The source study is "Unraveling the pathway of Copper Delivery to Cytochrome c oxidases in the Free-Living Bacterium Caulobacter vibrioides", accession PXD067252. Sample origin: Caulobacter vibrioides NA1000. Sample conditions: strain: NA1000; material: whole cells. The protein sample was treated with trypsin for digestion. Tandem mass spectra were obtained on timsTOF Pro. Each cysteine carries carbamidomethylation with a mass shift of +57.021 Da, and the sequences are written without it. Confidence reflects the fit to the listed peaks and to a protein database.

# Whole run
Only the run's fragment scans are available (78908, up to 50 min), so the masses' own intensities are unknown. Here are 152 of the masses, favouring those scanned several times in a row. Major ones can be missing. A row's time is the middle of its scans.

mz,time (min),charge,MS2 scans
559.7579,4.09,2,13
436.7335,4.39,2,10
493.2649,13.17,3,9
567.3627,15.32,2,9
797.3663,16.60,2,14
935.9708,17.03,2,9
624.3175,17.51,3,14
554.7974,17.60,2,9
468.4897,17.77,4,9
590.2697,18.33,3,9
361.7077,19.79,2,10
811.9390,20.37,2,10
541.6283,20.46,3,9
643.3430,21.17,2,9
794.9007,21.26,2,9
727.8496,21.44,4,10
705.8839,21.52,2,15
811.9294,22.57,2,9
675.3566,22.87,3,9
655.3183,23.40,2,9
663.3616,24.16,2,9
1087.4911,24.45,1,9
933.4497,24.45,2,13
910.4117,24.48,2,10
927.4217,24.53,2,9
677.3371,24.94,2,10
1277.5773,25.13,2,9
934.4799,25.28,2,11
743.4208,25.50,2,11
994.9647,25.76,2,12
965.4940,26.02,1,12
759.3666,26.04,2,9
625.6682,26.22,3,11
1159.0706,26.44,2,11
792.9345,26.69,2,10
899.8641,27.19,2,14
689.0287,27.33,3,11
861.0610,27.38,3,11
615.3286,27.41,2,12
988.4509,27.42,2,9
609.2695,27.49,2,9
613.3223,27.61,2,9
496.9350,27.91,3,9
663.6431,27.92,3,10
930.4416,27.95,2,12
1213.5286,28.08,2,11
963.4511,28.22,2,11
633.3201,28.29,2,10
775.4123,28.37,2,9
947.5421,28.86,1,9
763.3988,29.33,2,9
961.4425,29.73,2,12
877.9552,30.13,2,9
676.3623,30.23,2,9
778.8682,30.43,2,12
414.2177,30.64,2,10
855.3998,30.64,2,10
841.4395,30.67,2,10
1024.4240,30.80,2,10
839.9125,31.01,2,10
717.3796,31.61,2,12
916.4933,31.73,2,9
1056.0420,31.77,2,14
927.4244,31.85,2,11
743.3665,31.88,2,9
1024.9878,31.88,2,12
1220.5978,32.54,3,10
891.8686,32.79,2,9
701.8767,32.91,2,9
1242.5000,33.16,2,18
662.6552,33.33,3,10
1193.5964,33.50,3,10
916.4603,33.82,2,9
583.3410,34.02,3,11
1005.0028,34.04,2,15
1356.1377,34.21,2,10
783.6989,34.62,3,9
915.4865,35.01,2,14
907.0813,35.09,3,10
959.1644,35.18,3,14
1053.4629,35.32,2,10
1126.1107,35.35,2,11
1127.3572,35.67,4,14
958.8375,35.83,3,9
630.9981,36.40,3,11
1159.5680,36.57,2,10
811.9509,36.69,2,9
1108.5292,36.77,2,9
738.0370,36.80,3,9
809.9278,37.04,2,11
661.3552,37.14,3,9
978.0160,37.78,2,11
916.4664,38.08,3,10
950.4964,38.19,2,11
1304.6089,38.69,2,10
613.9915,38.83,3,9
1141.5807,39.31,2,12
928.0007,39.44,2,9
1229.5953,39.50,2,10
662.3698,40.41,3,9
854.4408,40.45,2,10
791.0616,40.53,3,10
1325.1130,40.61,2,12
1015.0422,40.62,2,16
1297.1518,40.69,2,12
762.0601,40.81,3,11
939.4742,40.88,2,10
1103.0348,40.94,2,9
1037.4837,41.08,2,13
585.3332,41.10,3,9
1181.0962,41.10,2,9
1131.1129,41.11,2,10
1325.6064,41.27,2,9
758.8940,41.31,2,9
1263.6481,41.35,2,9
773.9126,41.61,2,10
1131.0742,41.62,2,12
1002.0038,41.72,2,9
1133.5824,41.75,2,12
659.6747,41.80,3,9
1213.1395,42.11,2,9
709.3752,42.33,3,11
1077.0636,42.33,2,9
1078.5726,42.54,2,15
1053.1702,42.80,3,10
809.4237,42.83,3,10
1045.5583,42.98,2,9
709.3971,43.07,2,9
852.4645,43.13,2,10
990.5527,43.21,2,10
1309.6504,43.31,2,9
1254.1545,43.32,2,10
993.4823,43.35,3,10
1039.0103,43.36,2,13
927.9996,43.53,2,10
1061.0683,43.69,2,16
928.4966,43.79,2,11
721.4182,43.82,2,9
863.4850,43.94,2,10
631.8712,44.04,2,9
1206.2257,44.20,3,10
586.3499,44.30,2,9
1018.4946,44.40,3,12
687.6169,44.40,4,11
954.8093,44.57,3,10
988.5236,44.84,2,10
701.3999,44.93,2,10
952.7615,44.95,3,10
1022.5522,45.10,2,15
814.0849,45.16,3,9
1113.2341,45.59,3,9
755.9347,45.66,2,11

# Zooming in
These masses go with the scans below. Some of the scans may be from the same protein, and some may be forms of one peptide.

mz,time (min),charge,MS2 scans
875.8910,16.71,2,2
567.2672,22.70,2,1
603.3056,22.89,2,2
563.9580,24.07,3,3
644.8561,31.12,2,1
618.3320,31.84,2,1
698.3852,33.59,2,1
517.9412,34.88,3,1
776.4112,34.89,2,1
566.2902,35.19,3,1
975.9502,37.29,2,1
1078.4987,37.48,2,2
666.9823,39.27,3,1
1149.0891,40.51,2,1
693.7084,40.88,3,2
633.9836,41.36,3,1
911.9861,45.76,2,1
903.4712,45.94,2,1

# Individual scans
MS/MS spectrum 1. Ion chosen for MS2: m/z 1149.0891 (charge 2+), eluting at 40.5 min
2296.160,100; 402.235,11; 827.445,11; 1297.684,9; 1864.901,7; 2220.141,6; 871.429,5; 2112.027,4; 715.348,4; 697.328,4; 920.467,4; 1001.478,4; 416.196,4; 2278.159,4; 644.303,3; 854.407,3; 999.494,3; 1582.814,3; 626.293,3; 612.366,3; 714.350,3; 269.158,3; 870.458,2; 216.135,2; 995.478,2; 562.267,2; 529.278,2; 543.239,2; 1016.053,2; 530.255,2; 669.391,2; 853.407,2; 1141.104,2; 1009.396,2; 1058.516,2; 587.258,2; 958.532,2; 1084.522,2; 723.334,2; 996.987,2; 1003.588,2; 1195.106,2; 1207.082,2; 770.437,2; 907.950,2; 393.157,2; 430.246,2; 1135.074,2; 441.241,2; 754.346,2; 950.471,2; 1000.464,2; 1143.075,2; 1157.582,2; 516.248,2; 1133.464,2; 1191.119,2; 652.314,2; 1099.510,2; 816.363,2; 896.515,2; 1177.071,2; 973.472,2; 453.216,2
Peptide: not identified

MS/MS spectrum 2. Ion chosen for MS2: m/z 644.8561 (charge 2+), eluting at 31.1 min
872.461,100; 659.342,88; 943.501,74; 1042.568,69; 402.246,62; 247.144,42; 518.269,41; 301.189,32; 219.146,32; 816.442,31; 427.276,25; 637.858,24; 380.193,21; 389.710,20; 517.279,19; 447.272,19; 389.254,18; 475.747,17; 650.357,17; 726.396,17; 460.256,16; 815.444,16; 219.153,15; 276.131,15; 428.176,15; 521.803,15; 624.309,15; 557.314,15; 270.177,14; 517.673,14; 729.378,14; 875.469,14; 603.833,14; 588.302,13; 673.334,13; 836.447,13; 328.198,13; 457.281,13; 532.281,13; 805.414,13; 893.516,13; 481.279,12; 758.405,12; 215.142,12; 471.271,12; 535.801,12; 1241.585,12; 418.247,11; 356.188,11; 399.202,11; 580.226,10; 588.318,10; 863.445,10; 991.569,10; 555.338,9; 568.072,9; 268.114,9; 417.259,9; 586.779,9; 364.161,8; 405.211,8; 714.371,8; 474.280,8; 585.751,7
Peptide: FVVAGGVAAN[+0.9840]GAVR, confident
Ion assignments: 219.146 a2, 247.144 b2, 328.198 b3-H2O, 402.246 y4, 474.280 b5, 517.279 y5, 588.302 y6, 659.342 y7, 758.405 y8, 815.444 y9, 872.461 y10, 943.501 y11, 1042.568 y12

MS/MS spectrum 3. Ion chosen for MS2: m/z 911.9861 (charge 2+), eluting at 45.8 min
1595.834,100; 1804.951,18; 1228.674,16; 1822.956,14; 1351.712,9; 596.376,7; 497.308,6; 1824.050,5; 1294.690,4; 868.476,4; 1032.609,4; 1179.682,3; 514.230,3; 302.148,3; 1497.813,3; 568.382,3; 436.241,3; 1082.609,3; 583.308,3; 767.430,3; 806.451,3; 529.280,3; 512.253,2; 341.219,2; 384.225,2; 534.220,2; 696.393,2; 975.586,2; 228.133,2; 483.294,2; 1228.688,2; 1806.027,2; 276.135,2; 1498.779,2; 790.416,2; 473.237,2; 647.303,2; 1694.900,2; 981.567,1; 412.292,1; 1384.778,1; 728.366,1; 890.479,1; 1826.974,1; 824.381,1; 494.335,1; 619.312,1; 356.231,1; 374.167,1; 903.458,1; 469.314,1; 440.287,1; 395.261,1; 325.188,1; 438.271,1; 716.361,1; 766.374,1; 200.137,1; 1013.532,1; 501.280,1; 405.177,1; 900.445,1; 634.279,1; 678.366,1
Peptide: QVPFGPDTLTALFSTTK, confident
Ion assignments: 200.137 a2, 228.133 b2, 302.148 internal PFG, 325.188 b3, 436.241 y4, 501.280 a5, 512.253 b5-NH3, 514.230 internal PFGPD, 529.280 b5, 583.308 y5, 696.393 y6, 767.430 y7, 868.476 y8, 981.567 y9, 1082.609 y10, 1294.690 y12, 1351.712 y13, 1498.779 y14, 1595.834 y15, 1694.900 y16, 1822.956 precursor

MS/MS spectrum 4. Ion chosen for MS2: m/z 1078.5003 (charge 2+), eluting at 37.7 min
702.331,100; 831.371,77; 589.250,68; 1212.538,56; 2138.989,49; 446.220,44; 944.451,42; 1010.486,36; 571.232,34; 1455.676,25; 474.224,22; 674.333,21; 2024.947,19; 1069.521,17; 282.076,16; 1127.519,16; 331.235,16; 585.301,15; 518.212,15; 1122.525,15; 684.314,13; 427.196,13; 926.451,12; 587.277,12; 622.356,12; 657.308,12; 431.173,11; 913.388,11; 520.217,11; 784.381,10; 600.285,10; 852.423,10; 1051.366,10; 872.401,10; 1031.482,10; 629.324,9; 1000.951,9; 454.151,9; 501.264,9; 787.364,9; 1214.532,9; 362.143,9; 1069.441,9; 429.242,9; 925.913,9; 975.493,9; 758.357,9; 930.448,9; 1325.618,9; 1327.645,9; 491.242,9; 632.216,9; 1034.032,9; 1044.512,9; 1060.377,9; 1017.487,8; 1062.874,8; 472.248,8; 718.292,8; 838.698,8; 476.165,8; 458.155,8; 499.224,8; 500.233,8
Peptide: ASSDLDIELSDGTDDGAYLAK, confident
Ion assignments: 331.235 y3, 474.224 b5, 571.232 b6-H2O, 589.250 b6, 622.356 y6, 674.333 a7, 684.314 b7-H2O, 702.331 b7, 784.381 y15++, 831.371 b8, 852.423 y8, 926.451 b9-H2O, 944.451 b9, 1010.486 y10, 1031.482 b10, 1212.538 y12, 1325.618 y13

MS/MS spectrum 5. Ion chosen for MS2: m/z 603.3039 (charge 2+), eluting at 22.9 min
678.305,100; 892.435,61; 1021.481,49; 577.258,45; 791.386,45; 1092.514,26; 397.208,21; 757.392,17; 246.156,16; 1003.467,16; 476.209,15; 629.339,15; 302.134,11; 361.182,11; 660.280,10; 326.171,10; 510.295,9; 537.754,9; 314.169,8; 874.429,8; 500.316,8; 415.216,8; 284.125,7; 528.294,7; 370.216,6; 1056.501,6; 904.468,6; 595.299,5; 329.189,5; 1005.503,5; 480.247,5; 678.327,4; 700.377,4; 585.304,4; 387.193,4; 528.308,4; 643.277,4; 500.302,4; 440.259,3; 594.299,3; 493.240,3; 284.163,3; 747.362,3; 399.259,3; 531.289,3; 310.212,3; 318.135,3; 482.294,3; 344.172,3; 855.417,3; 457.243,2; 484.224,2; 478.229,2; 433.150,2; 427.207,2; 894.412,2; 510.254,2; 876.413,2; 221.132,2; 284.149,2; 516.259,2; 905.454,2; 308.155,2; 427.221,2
Peptide: IAETLTTDDAR, confident
Ion assignments: 246.156 y2, 284.125 internal AET-H2O, 302.134 internal AET, 314.169 b3, 361.182 y3, 387.193 y7-H2O++, 397.208 b4-H2O, 415.216 b4, 476.209 y4, 510.295 b5-H2O, 528.308 b5, 537.754 y10-H2O++, 577.258 y5, 594.299 precursor-H2O++, 629.339 b6, 678.305 y6, 791.386 y7, 874.429 y8-H2O, 892.435 y8, 1003.467 y9-H2O, 1021.481 y9, 1092.514 y10

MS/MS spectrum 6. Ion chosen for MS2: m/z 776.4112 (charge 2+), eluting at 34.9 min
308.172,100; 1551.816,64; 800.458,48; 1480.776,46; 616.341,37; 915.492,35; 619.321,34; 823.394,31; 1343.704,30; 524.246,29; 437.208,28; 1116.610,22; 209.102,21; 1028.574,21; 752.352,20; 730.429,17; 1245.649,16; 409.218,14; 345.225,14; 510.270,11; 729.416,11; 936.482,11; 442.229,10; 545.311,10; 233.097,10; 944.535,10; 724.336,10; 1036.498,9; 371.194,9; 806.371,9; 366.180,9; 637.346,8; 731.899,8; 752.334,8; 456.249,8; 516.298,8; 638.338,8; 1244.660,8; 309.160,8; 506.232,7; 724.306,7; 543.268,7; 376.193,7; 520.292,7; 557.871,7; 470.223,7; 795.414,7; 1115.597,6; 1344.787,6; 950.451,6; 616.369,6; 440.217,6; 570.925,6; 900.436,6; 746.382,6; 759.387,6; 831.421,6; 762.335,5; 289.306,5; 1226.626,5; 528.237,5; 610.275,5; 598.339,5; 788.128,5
Peptide: AHVESIDAIAAEAVR, confident
Ion assignments: 209.102 b2, 308.172 b3, 345.225 y3, 366.180 internal HVE, 371.194 internal DAIA, 409.218 a4, 437.208 b4, 456.249 y4-H2O, 506.232 b5-H2O, 524.246 b5, 545.311 y5, 598.339 y6-H2O, 616.341 y6, 619.321 b6-H2O, 729.416 y7, 731.899 y14-H2O++, 752.352 b7, 800.458 y8, 823.394 b8, 915.492 y9, 936.482 b9, 1028.574 y10, 1115.597 y11, 1226.626 y12-H2O, 1244.660 y12, 1343.704 y13, 1480.776 y14, 1551.816 precursor

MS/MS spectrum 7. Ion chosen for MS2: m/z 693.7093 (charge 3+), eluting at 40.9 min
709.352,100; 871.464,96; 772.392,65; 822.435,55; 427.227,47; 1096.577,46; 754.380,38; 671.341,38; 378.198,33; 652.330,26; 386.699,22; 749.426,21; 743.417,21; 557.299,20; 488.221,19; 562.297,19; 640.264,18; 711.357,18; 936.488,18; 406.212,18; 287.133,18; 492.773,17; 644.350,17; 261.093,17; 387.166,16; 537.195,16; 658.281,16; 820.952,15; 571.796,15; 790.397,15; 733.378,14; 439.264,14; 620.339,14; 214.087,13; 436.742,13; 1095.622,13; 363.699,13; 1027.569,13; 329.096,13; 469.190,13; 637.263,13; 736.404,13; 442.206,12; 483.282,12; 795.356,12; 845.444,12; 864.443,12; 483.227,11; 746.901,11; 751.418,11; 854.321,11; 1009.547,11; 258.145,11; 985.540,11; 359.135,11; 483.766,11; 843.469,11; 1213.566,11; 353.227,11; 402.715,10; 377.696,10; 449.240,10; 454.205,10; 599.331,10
Peptide: RAADGTVTVLSSVIGTQFEK, probable
Ion assignments: 258.145 y2-H2O, 287.133 internal GTQ, 377.696 b8-H2O++, 386.699 b8++, 402.715 y7-H2O++, 427.227 b9-H2O++, 454.205 b5-NH3, 483.766 b10-H2O++, 492.773 b10++, 620.339 b13-H2O++, 652.330 y5, 671.341 b7, 709.352 y6, 754.380 b8-H2O, 772.392 b8, 822.435 y7, 843.469 a9, 871.464 b9

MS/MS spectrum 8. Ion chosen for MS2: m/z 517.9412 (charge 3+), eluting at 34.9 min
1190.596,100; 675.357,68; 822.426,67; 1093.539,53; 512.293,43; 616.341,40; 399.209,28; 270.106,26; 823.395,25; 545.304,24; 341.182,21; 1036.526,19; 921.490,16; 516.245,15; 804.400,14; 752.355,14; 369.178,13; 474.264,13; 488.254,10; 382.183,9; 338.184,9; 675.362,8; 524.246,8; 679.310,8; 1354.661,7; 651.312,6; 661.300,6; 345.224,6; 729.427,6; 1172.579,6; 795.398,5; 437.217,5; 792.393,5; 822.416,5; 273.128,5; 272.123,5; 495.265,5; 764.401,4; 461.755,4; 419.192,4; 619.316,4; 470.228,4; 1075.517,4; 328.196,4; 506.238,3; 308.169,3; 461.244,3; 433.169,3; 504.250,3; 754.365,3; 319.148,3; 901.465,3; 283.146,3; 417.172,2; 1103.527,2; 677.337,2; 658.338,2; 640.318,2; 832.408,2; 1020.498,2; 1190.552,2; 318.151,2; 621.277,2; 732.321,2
Same neutral mass as scan 6, in a different charge state and at about the same time. Shared peaks include that scan's b4, b5, b7, b8, y3, y5, y6 and y7.
Peptide: AHVESIDAIAAEAVR, confident
Ion assignments: 308.169 b3, 328.196 y3-NH3, 345.224 y3, 437.217 b4, 474.264 y4, 506.238 b5-H2O, 524.246 b5, 545.304 y5, 616.341 y6, 619.316 b6-H2O, 729.427 y7, 752.355 b7, 795.398 a8, 823.395 b8

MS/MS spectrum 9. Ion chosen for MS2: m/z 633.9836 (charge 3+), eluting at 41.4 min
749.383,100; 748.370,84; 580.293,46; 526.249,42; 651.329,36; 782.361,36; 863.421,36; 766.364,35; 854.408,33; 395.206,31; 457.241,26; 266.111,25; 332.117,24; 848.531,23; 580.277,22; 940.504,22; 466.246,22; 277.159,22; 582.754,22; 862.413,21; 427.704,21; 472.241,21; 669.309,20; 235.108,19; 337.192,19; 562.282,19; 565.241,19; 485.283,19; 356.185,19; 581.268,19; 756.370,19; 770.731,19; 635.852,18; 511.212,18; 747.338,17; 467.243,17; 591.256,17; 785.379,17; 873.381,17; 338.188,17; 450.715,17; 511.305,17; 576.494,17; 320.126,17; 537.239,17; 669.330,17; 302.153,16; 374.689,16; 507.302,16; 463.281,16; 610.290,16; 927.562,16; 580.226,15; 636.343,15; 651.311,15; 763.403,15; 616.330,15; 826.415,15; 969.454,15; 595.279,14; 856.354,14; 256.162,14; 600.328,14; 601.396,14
Peptide: WPLDEAAALANPANAYGR, probable
Ion assignments: 374.689 y7++, 395.206 y3, 466.246 y4, 580.277 y5, 651.329 y6, 748.370 y7, 826.415 a8, 854.408 b8, 862.413 y8

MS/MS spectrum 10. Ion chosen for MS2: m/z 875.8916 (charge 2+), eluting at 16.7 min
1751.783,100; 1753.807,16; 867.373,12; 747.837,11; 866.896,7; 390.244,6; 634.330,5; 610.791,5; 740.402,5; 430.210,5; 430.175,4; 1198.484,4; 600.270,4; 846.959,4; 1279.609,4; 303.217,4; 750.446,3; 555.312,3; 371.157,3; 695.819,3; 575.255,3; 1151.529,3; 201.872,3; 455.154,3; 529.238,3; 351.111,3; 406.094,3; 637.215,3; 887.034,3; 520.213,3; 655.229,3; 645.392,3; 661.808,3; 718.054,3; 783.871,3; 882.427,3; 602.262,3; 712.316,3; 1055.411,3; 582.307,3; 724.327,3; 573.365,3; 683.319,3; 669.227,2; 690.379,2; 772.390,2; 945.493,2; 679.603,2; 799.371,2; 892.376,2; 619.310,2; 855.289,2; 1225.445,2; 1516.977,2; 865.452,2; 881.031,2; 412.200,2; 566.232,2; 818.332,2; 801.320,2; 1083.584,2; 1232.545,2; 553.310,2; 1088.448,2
Peptide: WAGDTATDENHYSKR, confident
Ion assignments: 303.217 y2, 390.244 y3, 430.175 b4, 553.310 y4, 602.262 b6, 610.791 y10++, 690.379 y5, 818.332 b8, 866.896 precursor-H2O++, 1198.484 b11

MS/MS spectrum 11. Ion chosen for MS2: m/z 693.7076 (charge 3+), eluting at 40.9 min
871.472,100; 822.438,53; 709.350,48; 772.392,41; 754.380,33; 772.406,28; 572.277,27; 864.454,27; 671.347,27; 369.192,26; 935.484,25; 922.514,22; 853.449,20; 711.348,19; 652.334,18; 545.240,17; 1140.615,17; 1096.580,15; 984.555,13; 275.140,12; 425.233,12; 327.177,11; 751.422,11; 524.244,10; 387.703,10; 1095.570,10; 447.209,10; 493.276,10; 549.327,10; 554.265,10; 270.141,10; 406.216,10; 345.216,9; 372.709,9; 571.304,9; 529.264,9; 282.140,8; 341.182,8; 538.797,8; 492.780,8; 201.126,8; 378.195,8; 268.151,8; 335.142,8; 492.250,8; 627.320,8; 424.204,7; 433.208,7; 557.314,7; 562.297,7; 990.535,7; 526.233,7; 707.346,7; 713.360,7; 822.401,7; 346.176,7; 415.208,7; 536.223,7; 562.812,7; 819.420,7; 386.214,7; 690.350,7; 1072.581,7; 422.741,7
Same precursor as scan 7 and at about the same time. Recurring here: scan 7's b7, b8, b9, b10++, y5, y6 and y7.
Peptide: RAADGTVTVLSSVIGTQFEK, probable
Ion assignments: 201.126 internal TV, 327.177 b7-H2O++, 346.176 y6-H2O++, 378.195 b8-NH3++, 492.780 b10++, 554.265 b6-H2O, 571.304 b12-NH3++, 572.277 b6, 652.334 y5, 671.347 b7, 709.350 y6, 754.380 b8-H2O, 772.392 b8, 822.438 y7, 853.449 b9-H2O, 871.472 b9, 984.555 b10, 990.535 y9-H2O, 1095.570 y10, 1140.615 b12-H2O

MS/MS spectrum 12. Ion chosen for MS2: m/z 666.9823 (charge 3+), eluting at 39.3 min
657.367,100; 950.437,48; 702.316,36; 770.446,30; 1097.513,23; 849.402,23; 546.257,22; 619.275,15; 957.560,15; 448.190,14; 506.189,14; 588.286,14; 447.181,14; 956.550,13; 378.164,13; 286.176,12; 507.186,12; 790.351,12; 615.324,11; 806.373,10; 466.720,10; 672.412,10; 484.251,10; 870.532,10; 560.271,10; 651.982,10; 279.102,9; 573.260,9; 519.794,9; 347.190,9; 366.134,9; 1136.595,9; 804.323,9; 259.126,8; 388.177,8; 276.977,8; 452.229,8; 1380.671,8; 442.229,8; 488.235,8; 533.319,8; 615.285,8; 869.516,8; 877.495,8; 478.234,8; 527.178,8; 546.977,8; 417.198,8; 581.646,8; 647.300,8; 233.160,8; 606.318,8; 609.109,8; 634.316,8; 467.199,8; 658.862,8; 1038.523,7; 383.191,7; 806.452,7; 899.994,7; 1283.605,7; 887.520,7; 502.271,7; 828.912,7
Peptide: IFENDPSVFTFSMHAEK, confident
Ion assignments: 259.126 y2-NH3, 347.190 y3, 466.720 y8-H2O++, 484.251 y4, 506.189 internal FEND, 615.285 y5, 619.275 b5, 702.316 y6, 849.402 y7, 950.437 y8, 1097.513 y9, 1283.605 y11, 1380.671 y12

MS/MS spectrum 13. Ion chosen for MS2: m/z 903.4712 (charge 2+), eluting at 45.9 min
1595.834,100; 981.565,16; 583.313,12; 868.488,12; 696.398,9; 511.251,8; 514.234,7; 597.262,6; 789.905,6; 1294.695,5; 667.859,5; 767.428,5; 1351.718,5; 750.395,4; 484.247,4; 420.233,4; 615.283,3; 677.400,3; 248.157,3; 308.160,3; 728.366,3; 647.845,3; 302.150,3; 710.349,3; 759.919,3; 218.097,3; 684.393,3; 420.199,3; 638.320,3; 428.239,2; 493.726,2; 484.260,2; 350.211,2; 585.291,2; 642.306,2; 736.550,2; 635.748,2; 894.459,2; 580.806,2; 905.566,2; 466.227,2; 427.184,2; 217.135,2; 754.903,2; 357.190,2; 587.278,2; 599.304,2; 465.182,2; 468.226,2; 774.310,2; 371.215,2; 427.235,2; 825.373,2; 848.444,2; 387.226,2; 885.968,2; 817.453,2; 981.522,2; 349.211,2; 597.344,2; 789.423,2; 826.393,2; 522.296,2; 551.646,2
Relative to scan 3, the neutral mass is about 17.03 Da lighter. Shared peaks include scan 3's y5, y6, y7, y8, y9, y12, y13 and y15. Shifted by that mass: that scan's b3 to 308.160.
Peptide: [-17.0265]-QVPFGPDTLTALFSTTK, confident
Ion assignments: 248.157 y2, 302.150 internal PFG, 308.160 b3, 349.211 y3, 387.226 internal TLTA, 514.234 internal PFGPD, 583.313 y5, 599.304 internal PDTLTA, 615.283 internal PFGPDT, 647.845 y12++, 667.859 y13-NH3++, 696.398 y6, 750.395 y7-NH3, 767.428 y7, 789.423 y15-H2O++, 789.905 y15-NH3++, 825.373 b8, 868.488 y8, 894.459 precursor-H2O++, 981.565 y9, 1294.695 y12, 1351.718 y13, 1595.834 y15

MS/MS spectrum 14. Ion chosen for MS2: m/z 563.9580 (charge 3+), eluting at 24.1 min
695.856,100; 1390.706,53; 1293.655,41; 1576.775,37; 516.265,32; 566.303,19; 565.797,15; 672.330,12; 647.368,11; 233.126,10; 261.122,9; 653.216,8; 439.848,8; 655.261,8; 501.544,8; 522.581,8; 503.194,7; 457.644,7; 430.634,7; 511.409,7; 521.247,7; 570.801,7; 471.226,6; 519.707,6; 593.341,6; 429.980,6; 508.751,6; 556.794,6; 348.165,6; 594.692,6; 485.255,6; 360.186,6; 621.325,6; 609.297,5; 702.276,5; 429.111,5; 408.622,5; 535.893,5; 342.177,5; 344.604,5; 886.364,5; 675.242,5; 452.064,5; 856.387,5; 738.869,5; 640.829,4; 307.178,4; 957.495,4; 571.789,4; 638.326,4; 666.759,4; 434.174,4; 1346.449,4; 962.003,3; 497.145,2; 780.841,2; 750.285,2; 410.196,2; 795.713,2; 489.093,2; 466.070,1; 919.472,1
Peptide: LGEPYVTTRPGAEGSR, probable
Ion assignments: 233.126 internal PY-CO, 261.122 internal PY, 516.265 y10++, 556.794 y11-H2O++, 565.797 y11++, 566.303 y11++ M+1, 638.326 y12-H2O++, 695.856 y13++, 1293.655 y12, 1390.706 y13, 1576.775 y15

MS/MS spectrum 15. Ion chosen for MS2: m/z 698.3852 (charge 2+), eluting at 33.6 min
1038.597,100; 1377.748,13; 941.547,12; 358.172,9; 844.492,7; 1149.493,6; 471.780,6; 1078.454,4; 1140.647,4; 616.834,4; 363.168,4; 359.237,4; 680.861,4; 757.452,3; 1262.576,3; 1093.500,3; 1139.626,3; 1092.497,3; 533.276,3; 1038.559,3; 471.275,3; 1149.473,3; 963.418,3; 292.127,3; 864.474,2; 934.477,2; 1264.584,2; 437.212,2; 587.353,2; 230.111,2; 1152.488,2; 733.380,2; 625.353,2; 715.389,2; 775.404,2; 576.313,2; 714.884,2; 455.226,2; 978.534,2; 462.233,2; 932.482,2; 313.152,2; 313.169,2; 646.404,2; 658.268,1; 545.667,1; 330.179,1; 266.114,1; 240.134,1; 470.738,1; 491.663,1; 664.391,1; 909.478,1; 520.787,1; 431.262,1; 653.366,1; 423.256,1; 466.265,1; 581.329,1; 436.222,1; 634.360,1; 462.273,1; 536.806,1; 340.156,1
Peptide: AGQTPPSGLVEIAR, confident
Ion assignments: 330.179 a4, 340.156 b4-H2O, 358.172 b4, 359.237 y3, 437.212 b5-H2O, 455.226 b5, 462.273 y9-H2O++, 471.275 y9++, 587.353 y5, 625.353 y12-H2O++, 634.360 y12++, 757.452 y7, 844.492 y8, 941.547 y9, 1038.597 y10
Apparently also in the isolation window: SFGAVAQSALTADR, 2+, precursor 697.36. Ions: 363.168 b4, 462.233 b5, 533.276 b6, 932.482 b10

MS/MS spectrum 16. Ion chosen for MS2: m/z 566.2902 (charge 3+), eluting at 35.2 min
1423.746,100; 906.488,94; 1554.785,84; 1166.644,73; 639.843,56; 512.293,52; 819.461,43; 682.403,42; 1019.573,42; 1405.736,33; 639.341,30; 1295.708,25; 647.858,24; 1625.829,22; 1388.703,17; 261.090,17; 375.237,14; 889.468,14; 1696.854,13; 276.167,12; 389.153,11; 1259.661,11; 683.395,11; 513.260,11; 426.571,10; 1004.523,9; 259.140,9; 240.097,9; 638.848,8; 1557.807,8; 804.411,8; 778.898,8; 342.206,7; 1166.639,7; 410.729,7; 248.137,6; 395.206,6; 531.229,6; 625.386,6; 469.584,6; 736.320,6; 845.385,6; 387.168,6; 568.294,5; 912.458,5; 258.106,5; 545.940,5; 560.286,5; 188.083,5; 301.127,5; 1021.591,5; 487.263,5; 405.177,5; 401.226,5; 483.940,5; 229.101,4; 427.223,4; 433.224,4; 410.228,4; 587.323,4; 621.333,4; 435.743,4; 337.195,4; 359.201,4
Peptide: AAMEQFLSHGLHVTR, confident
Ion assignments: 248.137 y4-NH3++, 259.140 y2-NH3, 261.090 internal ME, 276.167 y2, 375.237 y3, 387.168 internal EQF-H2O, 389.153 internal MEQ, 395.206 internal LSHG, 401.226 y7-H2O++, 405.177 internal EQF, 410.228 y7++, 512.293 y4, 531.229 b5, 560.286 precursor-H2O+++, 625.386 y5, 638.848 y11-H2O++, 639.341 y11-NH3++, 647.858 y11++, 682.403 y6, 804.411 y14-H2O++, 819.461 y7, 889.468 y8-NH3, 906.488 y8, 1019.573 y9, 1166.644 y10, 1405.736 y12-H2O, 1423.746 y12, 1554.785 y13, 1625.829 y14, 1696.854 precursor

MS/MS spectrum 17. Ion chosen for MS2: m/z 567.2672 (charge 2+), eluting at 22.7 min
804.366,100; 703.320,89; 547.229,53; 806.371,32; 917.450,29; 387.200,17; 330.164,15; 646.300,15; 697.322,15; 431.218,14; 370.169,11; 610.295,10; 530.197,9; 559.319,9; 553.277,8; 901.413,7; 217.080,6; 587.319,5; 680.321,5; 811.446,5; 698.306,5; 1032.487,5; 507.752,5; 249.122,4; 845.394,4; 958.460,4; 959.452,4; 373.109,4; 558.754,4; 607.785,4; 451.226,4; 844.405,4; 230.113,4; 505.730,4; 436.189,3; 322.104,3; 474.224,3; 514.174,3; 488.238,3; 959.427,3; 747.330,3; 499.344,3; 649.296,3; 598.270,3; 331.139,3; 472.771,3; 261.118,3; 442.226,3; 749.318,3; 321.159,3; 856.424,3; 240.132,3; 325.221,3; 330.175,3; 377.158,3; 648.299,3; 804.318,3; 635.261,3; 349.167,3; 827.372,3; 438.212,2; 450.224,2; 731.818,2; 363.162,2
Peptide: TDITGVCPDR, confident
Ion assignments: 217.080 b2, 330.164 b3, 370.169 y3-NH3, 387.200 y3, 431.218 b4, 450.224 y8-H2O++, 488.238 b5, 530.197 y4-NH3, 547.229 y4, 558.754 precursor-NH3++, 646.300 y5, 703.320 y6, 747.330 b7, 804.366 y7, 917.450 y8, 959.427 b9, 1032.487 y9

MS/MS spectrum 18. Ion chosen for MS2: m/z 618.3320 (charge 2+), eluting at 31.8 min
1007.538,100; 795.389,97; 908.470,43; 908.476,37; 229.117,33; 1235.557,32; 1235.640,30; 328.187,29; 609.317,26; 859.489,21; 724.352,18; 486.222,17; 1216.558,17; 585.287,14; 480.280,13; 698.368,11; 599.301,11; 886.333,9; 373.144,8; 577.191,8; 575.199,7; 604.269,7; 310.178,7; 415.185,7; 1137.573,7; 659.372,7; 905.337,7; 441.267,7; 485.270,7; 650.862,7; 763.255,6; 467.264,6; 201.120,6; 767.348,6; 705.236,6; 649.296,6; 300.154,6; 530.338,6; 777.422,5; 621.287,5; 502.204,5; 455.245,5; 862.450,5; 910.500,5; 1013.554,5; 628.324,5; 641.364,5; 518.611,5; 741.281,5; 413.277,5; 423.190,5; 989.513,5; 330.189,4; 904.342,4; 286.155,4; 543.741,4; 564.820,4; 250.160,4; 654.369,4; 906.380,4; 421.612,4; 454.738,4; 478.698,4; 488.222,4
Peptide: VEVIADEGIYK, confident
Ion assignments: 201.120 a2, 229.117 b2, 300.154 internal IAD, 310.178 y2, 328.187 b3, 413.277 a4, 441.267 b4, 454.738 y8++, 480.280 y4, 609.317 y5, 724.352 y6, 795.389 y7, 908.470 y8, 989.513 y9-H2O, 1007.538 y9

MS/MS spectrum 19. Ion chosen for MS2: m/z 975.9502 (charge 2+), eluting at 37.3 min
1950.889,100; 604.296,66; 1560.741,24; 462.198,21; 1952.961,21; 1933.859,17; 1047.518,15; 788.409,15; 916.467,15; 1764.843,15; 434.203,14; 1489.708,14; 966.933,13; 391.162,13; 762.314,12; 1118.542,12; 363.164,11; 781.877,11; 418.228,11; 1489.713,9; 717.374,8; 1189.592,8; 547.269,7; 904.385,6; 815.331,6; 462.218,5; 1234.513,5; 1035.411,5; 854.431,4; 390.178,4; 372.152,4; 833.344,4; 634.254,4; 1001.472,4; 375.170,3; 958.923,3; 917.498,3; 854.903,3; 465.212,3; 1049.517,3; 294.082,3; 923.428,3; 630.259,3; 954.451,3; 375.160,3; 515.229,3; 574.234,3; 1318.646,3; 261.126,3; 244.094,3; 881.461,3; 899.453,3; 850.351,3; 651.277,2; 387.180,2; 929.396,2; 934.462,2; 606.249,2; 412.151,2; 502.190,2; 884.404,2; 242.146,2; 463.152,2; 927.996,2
Peptide: DAGFAN[+0.9840]GQAAMQAIGEGDVK, probable; alternatively DAGFANGQ[+0.9840]AAMQAIGEGDVK, unlikely
These differ only in where the modification sits.
Ion assignments, taking the likeliest candidate: 244.094 b3, 363.164 a4, 372.152 internal AN[+0.9840]GQ, 391.162 b4, 418.228 y4, 434.203 a5, 462.198 b5, 547.269 y5, 604.296 y6, 606.249 a7, 634.254 b7, 717.374 y7, 762.314 b8, 788.409 y8, 815.331 b9-H2O, 833.344 b9, 899.453 y9-NH3, 904.385 b10, 916.467 y9, 966.933 precursor-H2O++, 1035.411 b11, 1047.518 y10, 1118.542 y11, 1189.592 y12, 1234.513 b13, 1489.708 y15, 1560.741 y16, 1764.843 y18, 1950.889 precursor

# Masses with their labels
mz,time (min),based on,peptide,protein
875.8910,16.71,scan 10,WAGDTATDENHYSKR,Ubiquinone biosynthesis protein COQ9 (A0A0H3CD66)
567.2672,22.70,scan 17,TDITGVCPDR,Beta-lactamase class C family protein (A0A0H3C4U3)
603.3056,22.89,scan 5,IAETLTTDDAR,tsaD
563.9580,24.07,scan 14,LGEPYVTTRPGAEGSR,histidine kinase (A0A0H3C350)
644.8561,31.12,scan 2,FVVAGGVAAN[+0.9840]GAVR,tsaD
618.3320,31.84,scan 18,VEVIADEGIYK,Repair PSII-family membrane protein (A0A0H3CFA7)
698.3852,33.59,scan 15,AGQTPPSGLVEIAR,Phosphoglycerate mutase (A0A0H3C9Z2)
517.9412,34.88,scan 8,AHVESIDAIAAEAVR,tsaD
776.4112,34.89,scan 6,AHVESIDAIAAEAVR,tsaD
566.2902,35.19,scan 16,AAMEQFLSHGLHVTR,Repair PSII-family membrane protein (A0A0H3CFA7)
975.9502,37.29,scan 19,DAGFAN[+0.9840]GQAAMQAIGEGDVK (site uncertain),Glucokinase (A0A0H3CAT2)
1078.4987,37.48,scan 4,ASSDLDIELSDGTDDGAYLAK,Deacetylase (A0A0H3CD28)
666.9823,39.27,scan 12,IFENDPSVFTFSMHAEK,Deacetylase (A0A0H3CD28)
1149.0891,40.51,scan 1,unassigned,-
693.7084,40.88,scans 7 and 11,RAADGTVTVLSSVIGTQFEK,tsaD
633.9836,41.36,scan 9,WPLDEAAALANPANAYGR,tsaD
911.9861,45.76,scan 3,QVPFGPDTLTALFSTTK,Beta-lactamase class C family protein (A0A0H3C4U3)
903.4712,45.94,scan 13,[-17.0265]-QVPFGPDTLTALFSTTK,Beta-lactamase class C family protein (A0A0H3C4U3)

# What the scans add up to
- Scans 2, 5, 6, 7, 8, 9 and 11: 5 peptides of tRNA N6-adenosine threonylcarbamoyltransferase (tsaD, Q9ABZ9). These scans cover residues 28-47, 62-76, 232-242, 279-292 and 345-362 of its 367 residues.
- Scans 3, 13 and 17: 2 peptides of Beta-lactamase class C family protein (CCNA_00255, A0A0H3C4U3). These scans cover residues 2-11 and 55-71 of its 374 residues.
- Scans 4 and 12: 2 peptides of Deacetylase (CCNA_03763, A0A0H3CD28). These scans cover residues 170-186 and 193-213 of its 304 residues.
- Scans 16 and 18: 2 peptides of Repair PSII-family membrane protein (CCNA_03570, A0A0H3CFA7). These scans cover residues 127-141 and 157-167 of its 229 residues.